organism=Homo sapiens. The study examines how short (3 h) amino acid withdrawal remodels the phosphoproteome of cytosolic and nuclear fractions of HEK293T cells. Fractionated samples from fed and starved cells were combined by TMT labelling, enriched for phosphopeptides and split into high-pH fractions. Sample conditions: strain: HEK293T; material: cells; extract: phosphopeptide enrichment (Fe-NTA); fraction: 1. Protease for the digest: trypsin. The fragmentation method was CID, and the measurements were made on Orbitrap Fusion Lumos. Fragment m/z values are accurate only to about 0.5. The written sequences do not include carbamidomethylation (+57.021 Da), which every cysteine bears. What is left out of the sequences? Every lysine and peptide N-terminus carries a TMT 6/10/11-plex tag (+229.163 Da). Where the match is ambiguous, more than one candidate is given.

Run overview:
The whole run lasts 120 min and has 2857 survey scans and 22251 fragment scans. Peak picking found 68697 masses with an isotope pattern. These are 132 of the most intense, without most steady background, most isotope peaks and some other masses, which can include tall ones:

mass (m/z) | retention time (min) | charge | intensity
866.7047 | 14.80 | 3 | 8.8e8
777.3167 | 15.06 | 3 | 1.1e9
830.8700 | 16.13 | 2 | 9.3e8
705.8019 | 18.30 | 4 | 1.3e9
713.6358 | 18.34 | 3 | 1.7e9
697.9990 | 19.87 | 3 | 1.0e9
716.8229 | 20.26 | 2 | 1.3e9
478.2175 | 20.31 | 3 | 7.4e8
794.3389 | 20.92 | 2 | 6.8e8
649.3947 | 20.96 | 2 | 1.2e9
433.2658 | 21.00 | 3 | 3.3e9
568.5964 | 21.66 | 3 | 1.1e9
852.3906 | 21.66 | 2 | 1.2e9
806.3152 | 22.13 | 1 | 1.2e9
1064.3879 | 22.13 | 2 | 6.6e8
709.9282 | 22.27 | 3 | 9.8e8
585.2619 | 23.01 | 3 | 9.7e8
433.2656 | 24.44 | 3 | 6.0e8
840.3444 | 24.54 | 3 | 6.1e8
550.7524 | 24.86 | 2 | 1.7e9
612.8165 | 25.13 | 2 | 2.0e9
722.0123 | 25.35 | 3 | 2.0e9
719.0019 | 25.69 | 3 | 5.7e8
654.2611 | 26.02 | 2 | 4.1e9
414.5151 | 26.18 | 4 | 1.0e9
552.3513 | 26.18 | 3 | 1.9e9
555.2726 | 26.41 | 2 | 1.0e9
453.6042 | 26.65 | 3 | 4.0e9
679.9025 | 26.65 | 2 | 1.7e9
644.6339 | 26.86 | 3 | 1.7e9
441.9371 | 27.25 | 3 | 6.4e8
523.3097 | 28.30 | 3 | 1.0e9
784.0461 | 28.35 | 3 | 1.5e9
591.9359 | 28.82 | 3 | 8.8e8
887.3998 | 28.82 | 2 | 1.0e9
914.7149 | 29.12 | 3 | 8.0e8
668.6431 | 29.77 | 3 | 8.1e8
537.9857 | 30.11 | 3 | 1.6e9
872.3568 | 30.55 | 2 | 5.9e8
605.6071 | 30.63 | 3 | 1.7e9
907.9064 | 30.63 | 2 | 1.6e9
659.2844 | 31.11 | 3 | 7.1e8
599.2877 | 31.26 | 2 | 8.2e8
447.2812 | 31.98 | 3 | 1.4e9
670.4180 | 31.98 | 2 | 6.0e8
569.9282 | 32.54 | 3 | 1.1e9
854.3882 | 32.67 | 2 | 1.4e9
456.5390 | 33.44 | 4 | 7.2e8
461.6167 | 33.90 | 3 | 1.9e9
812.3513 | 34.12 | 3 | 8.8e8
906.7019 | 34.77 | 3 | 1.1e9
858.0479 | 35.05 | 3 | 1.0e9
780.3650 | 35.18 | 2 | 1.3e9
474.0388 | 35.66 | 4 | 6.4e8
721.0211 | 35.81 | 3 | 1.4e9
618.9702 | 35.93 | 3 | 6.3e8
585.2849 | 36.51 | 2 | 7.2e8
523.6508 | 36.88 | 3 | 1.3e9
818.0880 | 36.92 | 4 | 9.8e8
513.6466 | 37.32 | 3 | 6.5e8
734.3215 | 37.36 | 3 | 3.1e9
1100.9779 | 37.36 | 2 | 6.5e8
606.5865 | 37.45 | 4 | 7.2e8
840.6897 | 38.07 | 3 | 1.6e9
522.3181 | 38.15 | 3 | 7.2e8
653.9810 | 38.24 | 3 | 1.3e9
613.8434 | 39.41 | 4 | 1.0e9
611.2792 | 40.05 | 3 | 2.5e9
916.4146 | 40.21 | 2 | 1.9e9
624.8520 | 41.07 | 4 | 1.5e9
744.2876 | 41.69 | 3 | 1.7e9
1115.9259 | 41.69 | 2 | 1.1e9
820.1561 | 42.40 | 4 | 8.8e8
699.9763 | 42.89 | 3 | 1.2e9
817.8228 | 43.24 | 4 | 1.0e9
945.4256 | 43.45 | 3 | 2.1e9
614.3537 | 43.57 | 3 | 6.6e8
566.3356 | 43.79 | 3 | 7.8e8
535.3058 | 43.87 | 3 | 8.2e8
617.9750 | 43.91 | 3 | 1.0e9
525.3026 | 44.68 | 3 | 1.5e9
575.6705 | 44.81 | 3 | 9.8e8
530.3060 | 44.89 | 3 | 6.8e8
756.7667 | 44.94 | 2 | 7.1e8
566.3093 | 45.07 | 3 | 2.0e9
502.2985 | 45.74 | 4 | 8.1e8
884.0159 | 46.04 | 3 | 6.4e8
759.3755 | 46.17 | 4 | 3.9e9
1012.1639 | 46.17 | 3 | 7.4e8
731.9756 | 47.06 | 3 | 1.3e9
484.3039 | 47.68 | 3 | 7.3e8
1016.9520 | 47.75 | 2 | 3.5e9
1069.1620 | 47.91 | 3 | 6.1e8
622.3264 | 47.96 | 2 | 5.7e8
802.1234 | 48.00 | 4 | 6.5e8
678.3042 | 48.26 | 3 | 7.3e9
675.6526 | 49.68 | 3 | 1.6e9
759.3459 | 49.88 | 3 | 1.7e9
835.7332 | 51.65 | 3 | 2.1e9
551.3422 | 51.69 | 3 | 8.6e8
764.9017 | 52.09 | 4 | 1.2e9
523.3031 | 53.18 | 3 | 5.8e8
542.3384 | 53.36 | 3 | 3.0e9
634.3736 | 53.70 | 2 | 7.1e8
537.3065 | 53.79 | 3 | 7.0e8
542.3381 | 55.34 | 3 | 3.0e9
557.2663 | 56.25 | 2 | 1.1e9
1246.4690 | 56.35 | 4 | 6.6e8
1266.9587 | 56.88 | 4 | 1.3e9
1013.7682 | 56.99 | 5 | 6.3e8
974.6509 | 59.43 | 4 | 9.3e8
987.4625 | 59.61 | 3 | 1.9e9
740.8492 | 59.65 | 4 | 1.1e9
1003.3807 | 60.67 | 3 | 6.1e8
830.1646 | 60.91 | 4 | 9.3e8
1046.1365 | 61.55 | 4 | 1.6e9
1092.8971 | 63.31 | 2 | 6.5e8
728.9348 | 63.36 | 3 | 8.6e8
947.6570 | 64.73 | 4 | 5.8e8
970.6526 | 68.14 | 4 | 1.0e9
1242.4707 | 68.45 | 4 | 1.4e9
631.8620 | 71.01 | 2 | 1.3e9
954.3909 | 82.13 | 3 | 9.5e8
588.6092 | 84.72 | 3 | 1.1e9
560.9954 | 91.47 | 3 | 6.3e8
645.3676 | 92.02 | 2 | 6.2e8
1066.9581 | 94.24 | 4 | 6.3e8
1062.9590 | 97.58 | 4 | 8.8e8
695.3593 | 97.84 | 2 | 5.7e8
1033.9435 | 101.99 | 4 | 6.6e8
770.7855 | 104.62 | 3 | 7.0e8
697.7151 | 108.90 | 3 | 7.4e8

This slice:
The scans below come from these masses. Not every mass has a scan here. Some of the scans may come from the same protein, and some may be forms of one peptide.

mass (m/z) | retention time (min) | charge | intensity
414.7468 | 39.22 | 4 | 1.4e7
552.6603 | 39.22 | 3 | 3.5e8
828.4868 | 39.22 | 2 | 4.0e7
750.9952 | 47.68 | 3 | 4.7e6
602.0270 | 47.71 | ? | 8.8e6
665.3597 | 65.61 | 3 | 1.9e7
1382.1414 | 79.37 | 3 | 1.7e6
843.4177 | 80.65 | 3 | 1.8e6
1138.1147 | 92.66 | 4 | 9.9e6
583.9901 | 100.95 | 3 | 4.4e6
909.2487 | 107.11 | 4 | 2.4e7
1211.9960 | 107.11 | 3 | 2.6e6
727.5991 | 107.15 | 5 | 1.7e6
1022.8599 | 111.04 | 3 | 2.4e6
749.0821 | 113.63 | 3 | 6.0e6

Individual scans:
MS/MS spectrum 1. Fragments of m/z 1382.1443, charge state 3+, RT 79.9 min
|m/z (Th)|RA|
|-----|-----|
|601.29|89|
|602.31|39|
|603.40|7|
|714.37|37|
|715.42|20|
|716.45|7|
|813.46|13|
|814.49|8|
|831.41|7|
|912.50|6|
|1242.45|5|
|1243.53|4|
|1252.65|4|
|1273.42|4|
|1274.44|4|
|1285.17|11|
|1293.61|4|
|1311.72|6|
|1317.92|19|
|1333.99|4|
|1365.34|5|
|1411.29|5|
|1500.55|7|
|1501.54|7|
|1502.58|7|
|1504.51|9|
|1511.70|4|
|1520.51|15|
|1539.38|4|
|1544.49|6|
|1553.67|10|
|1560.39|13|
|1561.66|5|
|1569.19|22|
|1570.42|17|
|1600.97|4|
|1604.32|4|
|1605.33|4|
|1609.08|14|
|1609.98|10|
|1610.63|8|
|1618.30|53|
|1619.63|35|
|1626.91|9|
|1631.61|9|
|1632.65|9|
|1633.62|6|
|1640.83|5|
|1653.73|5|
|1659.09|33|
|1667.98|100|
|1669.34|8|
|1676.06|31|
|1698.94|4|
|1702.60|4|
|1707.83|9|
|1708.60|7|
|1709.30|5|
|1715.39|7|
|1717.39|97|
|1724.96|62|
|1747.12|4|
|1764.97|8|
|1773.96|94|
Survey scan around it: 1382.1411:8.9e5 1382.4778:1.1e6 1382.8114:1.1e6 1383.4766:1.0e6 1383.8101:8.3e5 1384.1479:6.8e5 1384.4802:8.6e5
Matched peaks: none made
Likeliest peptide: no peptide assigned

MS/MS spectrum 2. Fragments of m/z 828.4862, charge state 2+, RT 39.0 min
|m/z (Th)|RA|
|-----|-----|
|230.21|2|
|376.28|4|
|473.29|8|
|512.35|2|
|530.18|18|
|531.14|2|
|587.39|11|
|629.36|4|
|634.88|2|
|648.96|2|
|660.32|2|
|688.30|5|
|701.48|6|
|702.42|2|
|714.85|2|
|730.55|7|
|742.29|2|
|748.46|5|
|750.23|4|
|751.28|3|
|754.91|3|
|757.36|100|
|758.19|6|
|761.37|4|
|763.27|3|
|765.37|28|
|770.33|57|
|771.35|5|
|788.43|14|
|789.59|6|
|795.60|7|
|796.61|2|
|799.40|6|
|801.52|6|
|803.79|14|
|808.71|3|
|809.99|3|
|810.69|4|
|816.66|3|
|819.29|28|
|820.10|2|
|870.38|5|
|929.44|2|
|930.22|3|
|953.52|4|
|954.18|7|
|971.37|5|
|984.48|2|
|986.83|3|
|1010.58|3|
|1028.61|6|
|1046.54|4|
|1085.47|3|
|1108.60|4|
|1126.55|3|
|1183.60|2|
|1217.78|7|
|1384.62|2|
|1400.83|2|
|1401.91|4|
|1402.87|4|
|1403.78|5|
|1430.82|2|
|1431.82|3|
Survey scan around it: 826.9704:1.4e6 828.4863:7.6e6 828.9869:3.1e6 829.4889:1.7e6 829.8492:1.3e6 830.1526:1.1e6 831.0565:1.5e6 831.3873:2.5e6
Matched peaks:
376.28	y(1)
473.29	y(2)
530.18	y(3)
629.36	y(4)
730.55	y(5)
801.52	y(6)
587.39	b(1)
688.30	b(2)
1126.55	b(6)
1183.60	b(7)
512.35	y(3)-H2O
870.38	y(7)-H3PO4
757.36	b(3)-H3PO4
929.44	b(5)-H3PO4
1010.58	b(5)-NH3
1028.61	b(6)-H3PO4
1108.60	b(6)-H2O
1085.47	b(7)-H3PO4
819.29	parent-H2O++
531.14	y(3) 13C
758.19	b(3)-H3PO4 13C
Likeliest peptide: KTS(+79.97)ATVGPK
Certainty: 0.95
Source protein: Histone H2AX (H2AX, P16104)

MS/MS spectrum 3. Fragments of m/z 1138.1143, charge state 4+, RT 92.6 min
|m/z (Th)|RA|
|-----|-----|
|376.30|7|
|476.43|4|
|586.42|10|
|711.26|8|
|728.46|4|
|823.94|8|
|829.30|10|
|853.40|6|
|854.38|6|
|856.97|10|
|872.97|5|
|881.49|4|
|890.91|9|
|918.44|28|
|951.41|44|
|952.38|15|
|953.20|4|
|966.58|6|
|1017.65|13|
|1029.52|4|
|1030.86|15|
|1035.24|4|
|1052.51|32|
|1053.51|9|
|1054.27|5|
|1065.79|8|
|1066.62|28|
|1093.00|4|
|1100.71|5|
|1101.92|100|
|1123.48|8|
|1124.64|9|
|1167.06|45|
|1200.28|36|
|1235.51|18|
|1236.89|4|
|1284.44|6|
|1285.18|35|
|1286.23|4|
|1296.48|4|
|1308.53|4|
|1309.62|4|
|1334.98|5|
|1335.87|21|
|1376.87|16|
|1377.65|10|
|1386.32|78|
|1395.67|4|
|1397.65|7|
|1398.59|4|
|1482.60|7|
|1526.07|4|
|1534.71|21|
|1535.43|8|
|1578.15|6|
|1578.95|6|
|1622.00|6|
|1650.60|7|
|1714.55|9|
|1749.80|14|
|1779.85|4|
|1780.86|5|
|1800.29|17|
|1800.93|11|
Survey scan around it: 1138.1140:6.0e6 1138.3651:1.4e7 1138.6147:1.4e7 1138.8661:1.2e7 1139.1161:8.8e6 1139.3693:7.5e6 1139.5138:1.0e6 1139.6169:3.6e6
Matched peaks:
376.30	y(1)
586.42	y(3)
951.41	y(6)
1052.51	y(7)
1123.48	y(8)
1308.53	y(10)
1395.67	y(11)
1482.60	y(12)
1779.85	y(15)
890.91	y(15)++
829.30	b(12)++
966.58	b(15)++
1030.86	b(16)++
1101.92	b(18)++
1235.51	b(21)++
1285.18	b(22)++
1534.71	b(27)++
1578.15	b(28)++
1749.80	b(32)++
1800.29	b(33)++
853.40	y(6)-H3PO4
1376.87	b(24)-H2O++
952.38	y(6) 13C
1053.51	y(7) 13C
1780.86	y(15) 13C
Likeliest peptide: TKPLASVTNANTSSTQAAPVAVTTPTVSSGQATPTS(+79.97)PIK
Certainty: 0.90
Also possible: TKPLASVTNANTSSTQAAPVAVTTPTVSSGQATPT(+79.97)SPIK, 0.10
Positional isomers that this scan does not fully resolve.
Source protein: Protein phosphatase 1 regulatory subunit 12A (PPP1R12A, O14974)

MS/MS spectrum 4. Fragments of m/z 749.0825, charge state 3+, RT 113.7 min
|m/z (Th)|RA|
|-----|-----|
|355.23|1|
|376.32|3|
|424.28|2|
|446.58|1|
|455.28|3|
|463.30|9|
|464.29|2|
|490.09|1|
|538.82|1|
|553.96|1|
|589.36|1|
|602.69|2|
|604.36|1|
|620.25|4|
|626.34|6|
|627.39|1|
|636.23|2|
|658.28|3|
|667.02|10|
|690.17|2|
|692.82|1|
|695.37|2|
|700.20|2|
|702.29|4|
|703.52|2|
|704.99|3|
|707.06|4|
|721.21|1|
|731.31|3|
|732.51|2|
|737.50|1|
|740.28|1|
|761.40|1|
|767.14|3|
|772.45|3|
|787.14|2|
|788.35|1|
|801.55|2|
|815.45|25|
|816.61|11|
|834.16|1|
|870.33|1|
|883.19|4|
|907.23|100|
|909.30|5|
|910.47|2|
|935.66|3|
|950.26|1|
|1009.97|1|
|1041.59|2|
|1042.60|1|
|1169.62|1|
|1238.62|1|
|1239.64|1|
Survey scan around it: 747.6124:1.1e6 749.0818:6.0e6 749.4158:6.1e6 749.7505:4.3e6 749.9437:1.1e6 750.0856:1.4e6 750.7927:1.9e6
Matched peaks:
376.32	y(1)
463.30	y(2)
626.34	y(3)
909.30	y(6)
455.28	y(6)++
602.69	y(8)++
772.45	y(11)++
702.29	b(4)
815.45	b(5)
767.14	b(11)++
935.66	b(14)++
658.28	y(9)-H2O++
667.02	y(10)-H3PO4++ or y(9)++
464.29	y(2) 13C
627.39	y(3) 13C
816.61	b(5) 13C
910.47	y(6) 13C
Likeliest peptide: LFVLLPEQS(+79.97)PVSYSK
Certainty: 0.98
Source protein: Ubiquitin carboxyl-terminal hydrolase 47 (USP47, Q96K76)

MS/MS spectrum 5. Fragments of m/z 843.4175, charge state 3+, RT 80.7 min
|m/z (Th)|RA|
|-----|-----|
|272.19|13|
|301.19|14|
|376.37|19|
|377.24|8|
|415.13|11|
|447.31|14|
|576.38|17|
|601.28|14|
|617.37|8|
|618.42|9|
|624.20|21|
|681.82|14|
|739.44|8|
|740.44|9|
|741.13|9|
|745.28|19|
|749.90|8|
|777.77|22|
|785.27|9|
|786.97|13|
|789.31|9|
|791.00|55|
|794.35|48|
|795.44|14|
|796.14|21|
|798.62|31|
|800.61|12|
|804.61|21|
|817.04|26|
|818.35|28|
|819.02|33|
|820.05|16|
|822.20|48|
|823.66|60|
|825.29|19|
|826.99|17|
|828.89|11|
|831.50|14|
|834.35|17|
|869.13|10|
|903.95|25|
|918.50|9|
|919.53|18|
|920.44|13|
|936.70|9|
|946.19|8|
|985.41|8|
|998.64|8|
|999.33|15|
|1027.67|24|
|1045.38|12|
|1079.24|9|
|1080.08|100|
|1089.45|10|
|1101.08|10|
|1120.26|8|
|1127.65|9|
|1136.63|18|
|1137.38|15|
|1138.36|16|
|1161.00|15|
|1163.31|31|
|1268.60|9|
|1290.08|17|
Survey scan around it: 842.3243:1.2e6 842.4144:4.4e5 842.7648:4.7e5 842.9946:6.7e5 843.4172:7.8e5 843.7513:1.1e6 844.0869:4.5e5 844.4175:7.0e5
Matched peaks:
272.19	y(2)
798.62	y(12)++
624.20	b(3)
818.35	b(5)
1045.38	b(15)++
822.20	y(8)-H3PO4
749.90	y(12)-H3PO4++
1027.67	y(17)-H3PO4++
617.37	b(9)-H2O++
1080.08	b(16)-H3PO4++
1120.26	b(16)-H2O++
Likeliest peptide: FSCPPNFTAKPPASES(+79.97)PR
Certainty: 0.95
Source protein: DNA-directed RNA polymerase I subunit RPA34 (POLR1G, O15446)

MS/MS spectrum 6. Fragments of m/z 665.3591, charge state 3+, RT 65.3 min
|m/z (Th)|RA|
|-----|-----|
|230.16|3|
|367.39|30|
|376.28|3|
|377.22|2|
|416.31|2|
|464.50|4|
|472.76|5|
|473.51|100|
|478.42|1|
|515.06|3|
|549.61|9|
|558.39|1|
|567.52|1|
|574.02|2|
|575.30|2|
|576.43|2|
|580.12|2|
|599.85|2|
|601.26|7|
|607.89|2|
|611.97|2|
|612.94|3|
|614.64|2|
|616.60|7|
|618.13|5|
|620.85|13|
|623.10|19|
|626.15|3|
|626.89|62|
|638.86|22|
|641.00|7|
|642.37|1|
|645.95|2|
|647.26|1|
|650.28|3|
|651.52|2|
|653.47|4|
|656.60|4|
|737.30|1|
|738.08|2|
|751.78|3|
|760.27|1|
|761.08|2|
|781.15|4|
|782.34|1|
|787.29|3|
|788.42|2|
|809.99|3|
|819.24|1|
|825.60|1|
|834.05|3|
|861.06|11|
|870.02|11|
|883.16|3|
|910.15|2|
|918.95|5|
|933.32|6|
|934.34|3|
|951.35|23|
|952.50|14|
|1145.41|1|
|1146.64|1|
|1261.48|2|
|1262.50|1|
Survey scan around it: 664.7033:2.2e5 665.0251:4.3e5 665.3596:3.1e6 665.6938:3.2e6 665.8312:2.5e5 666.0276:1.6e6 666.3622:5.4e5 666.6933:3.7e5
Matched peaks:
376.28	y(1)
367.39	y(2)++
473.51	y(4)++
549.61	b(3)
650.28	b(4)
515.06	y(5)-H3PO4++
951.35	b(7)-H3PO4
952.50	b(7)-H3PO4 13C
Likeliest peptide: FTATMST(+79.97)PDKK
Certainty: 0.80
Also possible: FTATMS(+79.97)TPDKK, 0.15
Positional isomers that this scan does not fully resolve.
Source protein: Protein lin-9 homolog (LIN9, Q5TKA1)

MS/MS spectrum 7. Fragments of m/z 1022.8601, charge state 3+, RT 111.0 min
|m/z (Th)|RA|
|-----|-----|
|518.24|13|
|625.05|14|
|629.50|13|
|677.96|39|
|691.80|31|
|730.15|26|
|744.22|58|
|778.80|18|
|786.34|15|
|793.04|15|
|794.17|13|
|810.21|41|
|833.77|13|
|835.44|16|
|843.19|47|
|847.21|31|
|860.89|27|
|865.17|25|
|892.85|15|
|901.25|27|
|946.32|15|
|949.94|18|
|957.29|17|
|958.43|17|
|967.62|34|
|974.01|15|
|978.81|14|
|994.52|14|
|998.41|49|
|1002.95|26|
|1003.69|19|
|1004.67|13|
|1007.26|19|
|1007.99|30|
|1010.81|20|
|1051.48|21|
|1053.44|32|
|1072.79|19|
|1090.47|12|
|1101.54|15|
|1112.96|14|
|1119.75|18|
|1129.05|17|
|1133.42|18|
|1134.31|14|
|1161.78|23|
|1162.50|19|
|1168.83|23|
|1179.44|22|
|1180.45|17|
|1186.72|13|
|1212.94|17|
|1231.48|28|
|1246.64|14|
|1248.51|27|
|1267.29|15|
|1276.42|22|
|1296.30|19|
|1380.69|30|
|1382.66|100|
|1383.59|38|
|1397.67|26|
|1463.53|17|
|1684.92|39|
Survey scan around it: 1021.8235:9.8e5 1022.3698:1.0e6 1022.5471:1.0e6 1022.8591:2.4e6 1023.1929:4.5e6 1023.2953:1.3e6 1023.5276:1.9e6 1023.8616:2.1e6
Matched peaks:
730.15	y(6)
843.19	y(7)
1053.44	y(9)
860.89	y(15)++
1161.78	y(20)++
744.22	b(4)
1051.48	b(7)
1179.44	b(8)
778.80	b(11)++
835.44	b(12)++
892.85	b(13)++
949.94	b(14)++
1248.51	b(9)-H3PO4
786.34	b(12)-H3PO4++
958.43	b(15)-H3PO4++
998.41	b(15)-H2O++
625.05	b(9)-H3PO4++ or b(3)-H2O
1007.26	b(15)++ or b(16)-H3PO4++
1112.96	y(20)-H3PO4++ or b(17)++
1212.94	y(21)++ or b(20)-H3PO4++
1397.67	b(23)-H3PO4++ or y(12)
1180.45	b(8) 13C
Likeliest peptide: LHYTPPLQS(+79.97)PIIDNDPLLGQSPWR
Certainty: 0.95
Source protein: Protein lin-9 homolog (LIN9, Q5TKA1)

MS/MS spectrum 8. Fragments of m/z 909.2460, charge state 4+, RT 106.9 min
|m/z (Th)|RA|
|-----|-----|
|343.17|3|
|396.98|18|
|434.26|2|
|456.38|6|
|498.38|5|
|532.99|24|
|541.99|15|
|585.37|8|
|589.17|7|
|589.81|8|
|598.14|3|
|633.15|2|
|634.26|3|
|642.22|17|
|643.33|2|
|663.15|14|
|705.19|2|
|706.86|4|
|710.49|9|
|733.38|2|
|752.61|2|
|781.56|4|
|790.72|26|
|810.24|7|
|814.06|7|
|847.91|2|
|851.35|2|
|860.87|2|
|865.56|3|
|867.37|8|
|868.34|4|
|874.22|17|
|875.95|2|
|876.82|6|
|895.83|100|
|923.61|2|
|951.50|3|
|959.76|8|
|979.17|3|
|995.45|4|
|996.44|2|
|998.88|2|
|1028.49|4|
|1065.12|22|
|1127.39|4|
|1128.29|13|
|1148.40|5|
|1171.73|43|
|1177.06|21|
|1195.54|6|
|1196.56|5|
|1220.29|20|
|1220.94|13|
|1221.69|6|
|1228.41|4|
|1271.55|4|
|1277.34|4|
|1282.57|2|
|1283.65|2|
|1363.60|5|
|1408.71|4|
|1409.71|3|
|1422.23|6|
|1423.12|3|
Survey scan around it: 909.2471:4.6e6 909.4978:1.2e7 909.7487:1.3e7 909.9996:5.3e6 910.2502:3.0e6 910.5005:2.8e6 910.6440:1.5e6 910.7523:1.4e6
Matched peaks:
396.98	y(7)++
663.15	y(12)++
790.72	y(15)++
895.83	y(17)++
959.76	y(18)++
710.49	y(20)+++
1177.06	y(22)++
1220.29	y(23)++
343.17	b(1)
456.38	b(2)
585.37	b(3)
642.22	b(4)
867.37	b(6)
995.45	b(7)
541.99	b(8)++
1195.54	b(9)
1282.57	b(10)
1408.71	b(12)-H3PO4
874.22	b(15)-H3PO4++
979.17	b(17)-H3PO4++
643.33	b(4) 13C
868.34	b(6) 13C
996.44	b(7) 13C
1196.56	b(9) 13C
1283.65	b(10) 13C
1409.71	b(12)-H3PO4 13C
Likeliest peptide: ILEGPQQSLSGS(+79.97)PLQPIPASPPPQIPPGLRPR
Certainty: 0.85
Also possible: ILEGPQQSLS(+79.97)GSPLQPIPASPPPQIPPGLRPR, 0.10
Positional isomers that this scan does not fully resolve.
Source protein: DNA-directed RNA polymerase I subunit RPA34 (POLR1G, O15446)

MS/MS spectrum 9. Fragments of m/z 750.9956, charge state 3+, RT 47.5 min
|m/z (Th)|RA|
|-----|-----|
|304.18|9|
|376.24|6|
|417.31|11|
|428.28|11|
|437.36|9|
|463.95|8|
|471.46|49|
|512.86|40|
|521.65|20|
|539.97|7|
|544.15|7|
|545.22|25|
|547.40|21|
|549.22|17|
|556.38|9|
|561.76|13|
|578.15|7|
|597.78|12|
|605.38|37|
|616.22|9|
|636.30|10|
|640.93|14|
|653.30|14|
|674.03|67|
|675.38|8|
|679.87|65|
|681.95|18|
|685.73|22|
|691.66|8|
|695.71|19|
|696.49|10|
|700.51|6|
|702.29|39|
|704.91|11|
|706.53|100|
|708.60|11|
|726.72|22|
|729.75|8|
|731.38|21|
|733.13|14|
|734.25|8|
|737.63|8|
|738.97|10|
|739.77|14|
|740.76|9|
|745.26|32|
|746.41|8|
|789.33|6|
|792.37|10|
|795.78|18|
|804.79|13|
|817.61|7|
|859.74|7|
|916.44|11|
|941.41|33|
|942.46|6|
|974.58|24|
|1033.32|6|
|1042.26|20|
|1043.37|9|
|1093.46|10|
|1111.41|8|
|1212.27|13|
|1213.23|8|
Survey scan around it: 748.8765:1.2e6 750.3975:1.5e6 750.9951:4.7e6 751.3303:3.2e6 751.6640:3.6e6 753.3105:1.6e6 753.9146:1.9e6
Matched peaks:
304.18	y(2)
545.22	y(4)
745.26	y(6)
941.41	y(8)
471.46	y(8)++
521.65	y(9)++
605.38	b(9)++
789.33	b(13)++
974.58	b(16)++
685.73	y(13)-H3PO4++
729.75	y(14)-H3PO4++
1033.32	b(7)-H2O
704.91	b(12)-H3PO4++
804.79	b(14)-H3PO4++
512.86	y(9)-H2O++ or b(8)-H3PO4++
556.38	b(9)-H3PO4++ or y(10)-H2O++
746.41	y(6) 13C
942.46	y(8) 13C
Likeliest peptide: S(+79.97)PSDSS(+79.97)TASTPVAEQIER
Certainty: 0.15
Also possible: S(+79.97)PSDSST(+79.97)ASTPVAEQIER, 0.15; S(+79.97)PSDSSTAST(+79.97)PVAEQIER, 0.10; S(+79.97)PSDS(+79.97)STASTPVAEQIER, 0.10
Positional isomers that this scan does not fully resolve.
Source protein: Drebrin (DBN1, Q16643), if the peptide is right

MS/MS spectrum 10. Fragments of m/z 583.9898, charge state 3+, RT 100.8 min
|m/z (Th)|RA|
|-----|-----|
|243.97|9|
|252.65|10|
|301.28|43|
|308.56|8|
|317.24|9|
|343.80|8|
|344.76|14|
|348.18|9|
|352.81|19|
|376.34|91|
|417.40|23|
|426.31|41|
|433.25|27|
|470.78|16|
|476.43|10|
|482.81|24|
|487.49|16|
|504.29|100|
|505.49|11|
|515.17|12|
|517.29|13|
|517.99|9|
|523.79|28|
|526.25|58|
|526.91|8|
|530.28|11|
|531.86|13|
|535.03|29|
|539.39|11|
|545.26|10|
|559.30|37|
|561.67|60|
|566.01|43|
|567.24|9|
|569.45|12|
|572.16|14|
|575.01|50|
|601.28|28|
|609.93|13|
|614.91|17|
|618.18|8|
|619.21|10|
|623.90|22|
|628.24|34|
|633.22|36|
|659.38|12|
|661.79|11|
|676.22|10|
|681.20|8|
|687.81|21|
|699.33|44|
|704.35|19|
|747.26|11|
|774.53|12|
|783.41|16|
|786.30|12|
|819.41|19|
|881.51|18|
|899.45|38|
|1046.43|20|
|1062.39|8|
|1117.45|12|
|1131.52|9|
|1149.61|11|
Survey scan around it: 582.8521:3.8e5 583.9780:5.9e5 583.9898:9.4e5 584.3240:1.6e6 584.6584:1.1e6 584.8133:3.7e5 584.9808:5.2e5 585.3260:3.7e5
Matched peaks:
376.34	y(1)
433.25	y(2)
504.29	y(3)
252.65	y(3)++
704.35	y(5)
352.81	y(5)++
426.31	y(6)++
526.25	y(8)++
619.21	y(10)++
699.33	b(5)
899.45	b(7)
1046.43	b(8)
523.79	b(8)++
623.90	b(10)++
659.38	b(11)++
687.81	b(12)++
614.91	b(10)-H2O++
505.49	y(3) 13C
Likeliest peptide: PGEEGTVM(+15.99)SLAGK
Certainty: 0.25
Also possible: DCGAAAEPFLLK, 0.25
More than one peptide fits the precursor and some of the fragments.

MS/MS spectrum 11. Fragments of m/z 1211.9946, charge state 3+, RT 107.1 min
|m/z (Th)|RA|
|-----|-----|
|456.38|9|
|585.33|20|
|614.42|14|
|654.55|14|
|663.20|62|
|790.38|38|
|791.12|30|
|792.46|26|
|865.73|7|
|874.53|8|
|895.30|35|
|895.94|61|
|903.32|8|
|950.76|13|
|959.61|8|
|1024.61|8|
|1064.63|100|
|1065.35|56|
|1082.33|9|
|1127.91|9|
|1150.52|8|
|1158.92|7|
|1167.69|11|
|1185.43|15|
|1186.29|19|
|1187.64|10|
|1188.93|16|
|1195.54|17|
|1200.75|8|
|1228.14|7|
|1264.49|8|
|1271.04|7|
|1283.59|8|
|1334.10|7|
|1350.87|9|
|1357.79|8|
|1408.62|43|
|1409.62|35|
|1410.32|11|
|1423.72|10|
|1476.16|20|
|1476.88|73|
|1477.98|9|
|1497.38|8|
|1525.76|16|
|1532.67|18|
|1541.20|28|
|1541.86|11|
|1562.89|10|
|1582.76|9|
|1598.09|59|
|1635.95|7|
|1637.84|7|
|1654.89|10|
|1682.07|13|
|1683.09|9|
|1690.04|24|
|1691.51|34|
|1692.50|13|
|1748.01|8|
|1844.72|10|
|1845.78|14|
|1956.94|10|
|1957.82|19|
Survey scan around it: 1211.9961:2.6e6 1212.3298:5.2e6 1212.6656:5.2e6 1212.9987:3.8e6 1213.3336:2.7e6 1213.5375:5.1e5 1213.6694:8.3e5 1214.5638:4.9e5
Same neutral mass as scan 8, in a different charge state and at about the same time. The peaks in common include that scan's b(2), b(3), y(12)++, y(15)++, y(17)++ and y(18)++.
Matched peaks:
792.46	y(7)
663.20	y(12)++
790.38	y(15)++
895.94	y(17)++
959.61	y(18)++
1064.63	y(20)++
1525.76	y(29)++
456.38	b(2)
585.33	b(3)
1082.33	b(8)
1844.72	b(15)
1682.07	b(30)++
1562.89	y(15)-NH3
950.76	y(18)-H2O++
1127.91	y(22)-H3PO4++
1228.14	y(24)-H3PO4++
1271.04	y(25)-H3PO4++
1264.49	b(10)-H2O
1408.62	b(12)-H3PO4
1956.94	b(17)-H3PO4
614.42	y(11)++ or a(4)
1167.69	a(9) or y(22)-H2O++
1409.62	b(12)-H3PO4 13C
1845.78	b(15) 13C
Likeliest peptide: ILEGPQQSLSGS(+79.97)PLQPIPASPPPQIPPGLRPR
Certainty: 0.80
Also possible: ILEGPQQSLS(+79.97)GSPLQPIPASPPPQIPPGLRPR, 0.10
Positional isomers that this scan does not fully resolve.
Source protein: DNA-directed RNA polymerase I subunit RPA34 (POLR1G, O15446)

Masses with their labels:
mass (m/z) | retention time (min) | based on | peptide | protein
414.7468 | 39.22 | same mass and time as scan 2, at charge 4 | KTS(+79.97)ATVGPK | H2AX
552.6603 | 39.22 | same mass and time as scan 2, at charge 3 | KTS(+79.97)ATVGPK | H2AX
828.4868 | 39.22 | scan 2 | KTS(+79.97)ATVGPK | H2AX
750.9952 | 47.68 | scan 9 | S(+79.97)PSDSS(+79.97)TASTPVAEQIER (only a guess) | DBN1, if the peptide is right
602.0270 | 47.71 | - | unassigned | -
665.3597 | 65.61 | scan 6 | FTATMST(+79.97)PDKK (site uncertain) | LIN9
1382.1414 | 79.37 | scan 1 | unassigned | -
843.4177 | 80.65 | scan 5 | FSCPPNFTAKPPASES(+79.97)PR | POLR1G
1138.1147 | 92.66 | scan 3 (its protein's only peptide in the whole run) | TKPLASVTNANTSSTQAAPVAVTTPTVSSGQATPTS(+79.97)PIK (site uncertain) | PPP1R12A (rests on one peptide)
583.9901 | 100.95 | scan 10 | PGEEGTVM(+15.99)SLAGK (only a guess) | -
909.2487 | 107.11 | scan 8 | ILEGPQQSLSGS(+79.97)PLQPIPASPPPQIPPGLRPR (site uncertain) | POLR1G
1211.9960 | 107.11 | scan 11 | ILEGPQQSLSGS(+79.97)PLQPIPASPPPQIPPGLRPR (site uncertain) | POLR1G
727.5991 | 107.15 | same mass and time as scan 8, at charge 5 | ILEGPQQSLSGS(+79.97)PLQPIPASPPPQIPPGLRPR (site uncertain) | POLR1G
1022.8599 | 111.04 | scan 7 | LHYTPPLQS(+79.97)PIIDNDPLLGQSPWR | LIN9
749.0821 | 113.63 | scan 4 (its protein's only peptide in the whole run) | LFVLLPEQS(+79.97)PVSYSK | USP47 (rests on one peptide)

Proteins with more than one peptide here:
- Scans 5, 8 and 11: 2 peptides of DNA-directed RNA polymerase I subunit RPA34 (POLR1G, O15446). These scans cover residues 12-29 and 117-148 of its 510 residues.
- Scans 6 and 7: 2 peptides of Protein lin-9 homolog (LIN9, Q5TKA1). These scans cover residues 90-100 and 301-324 of its 542 residues.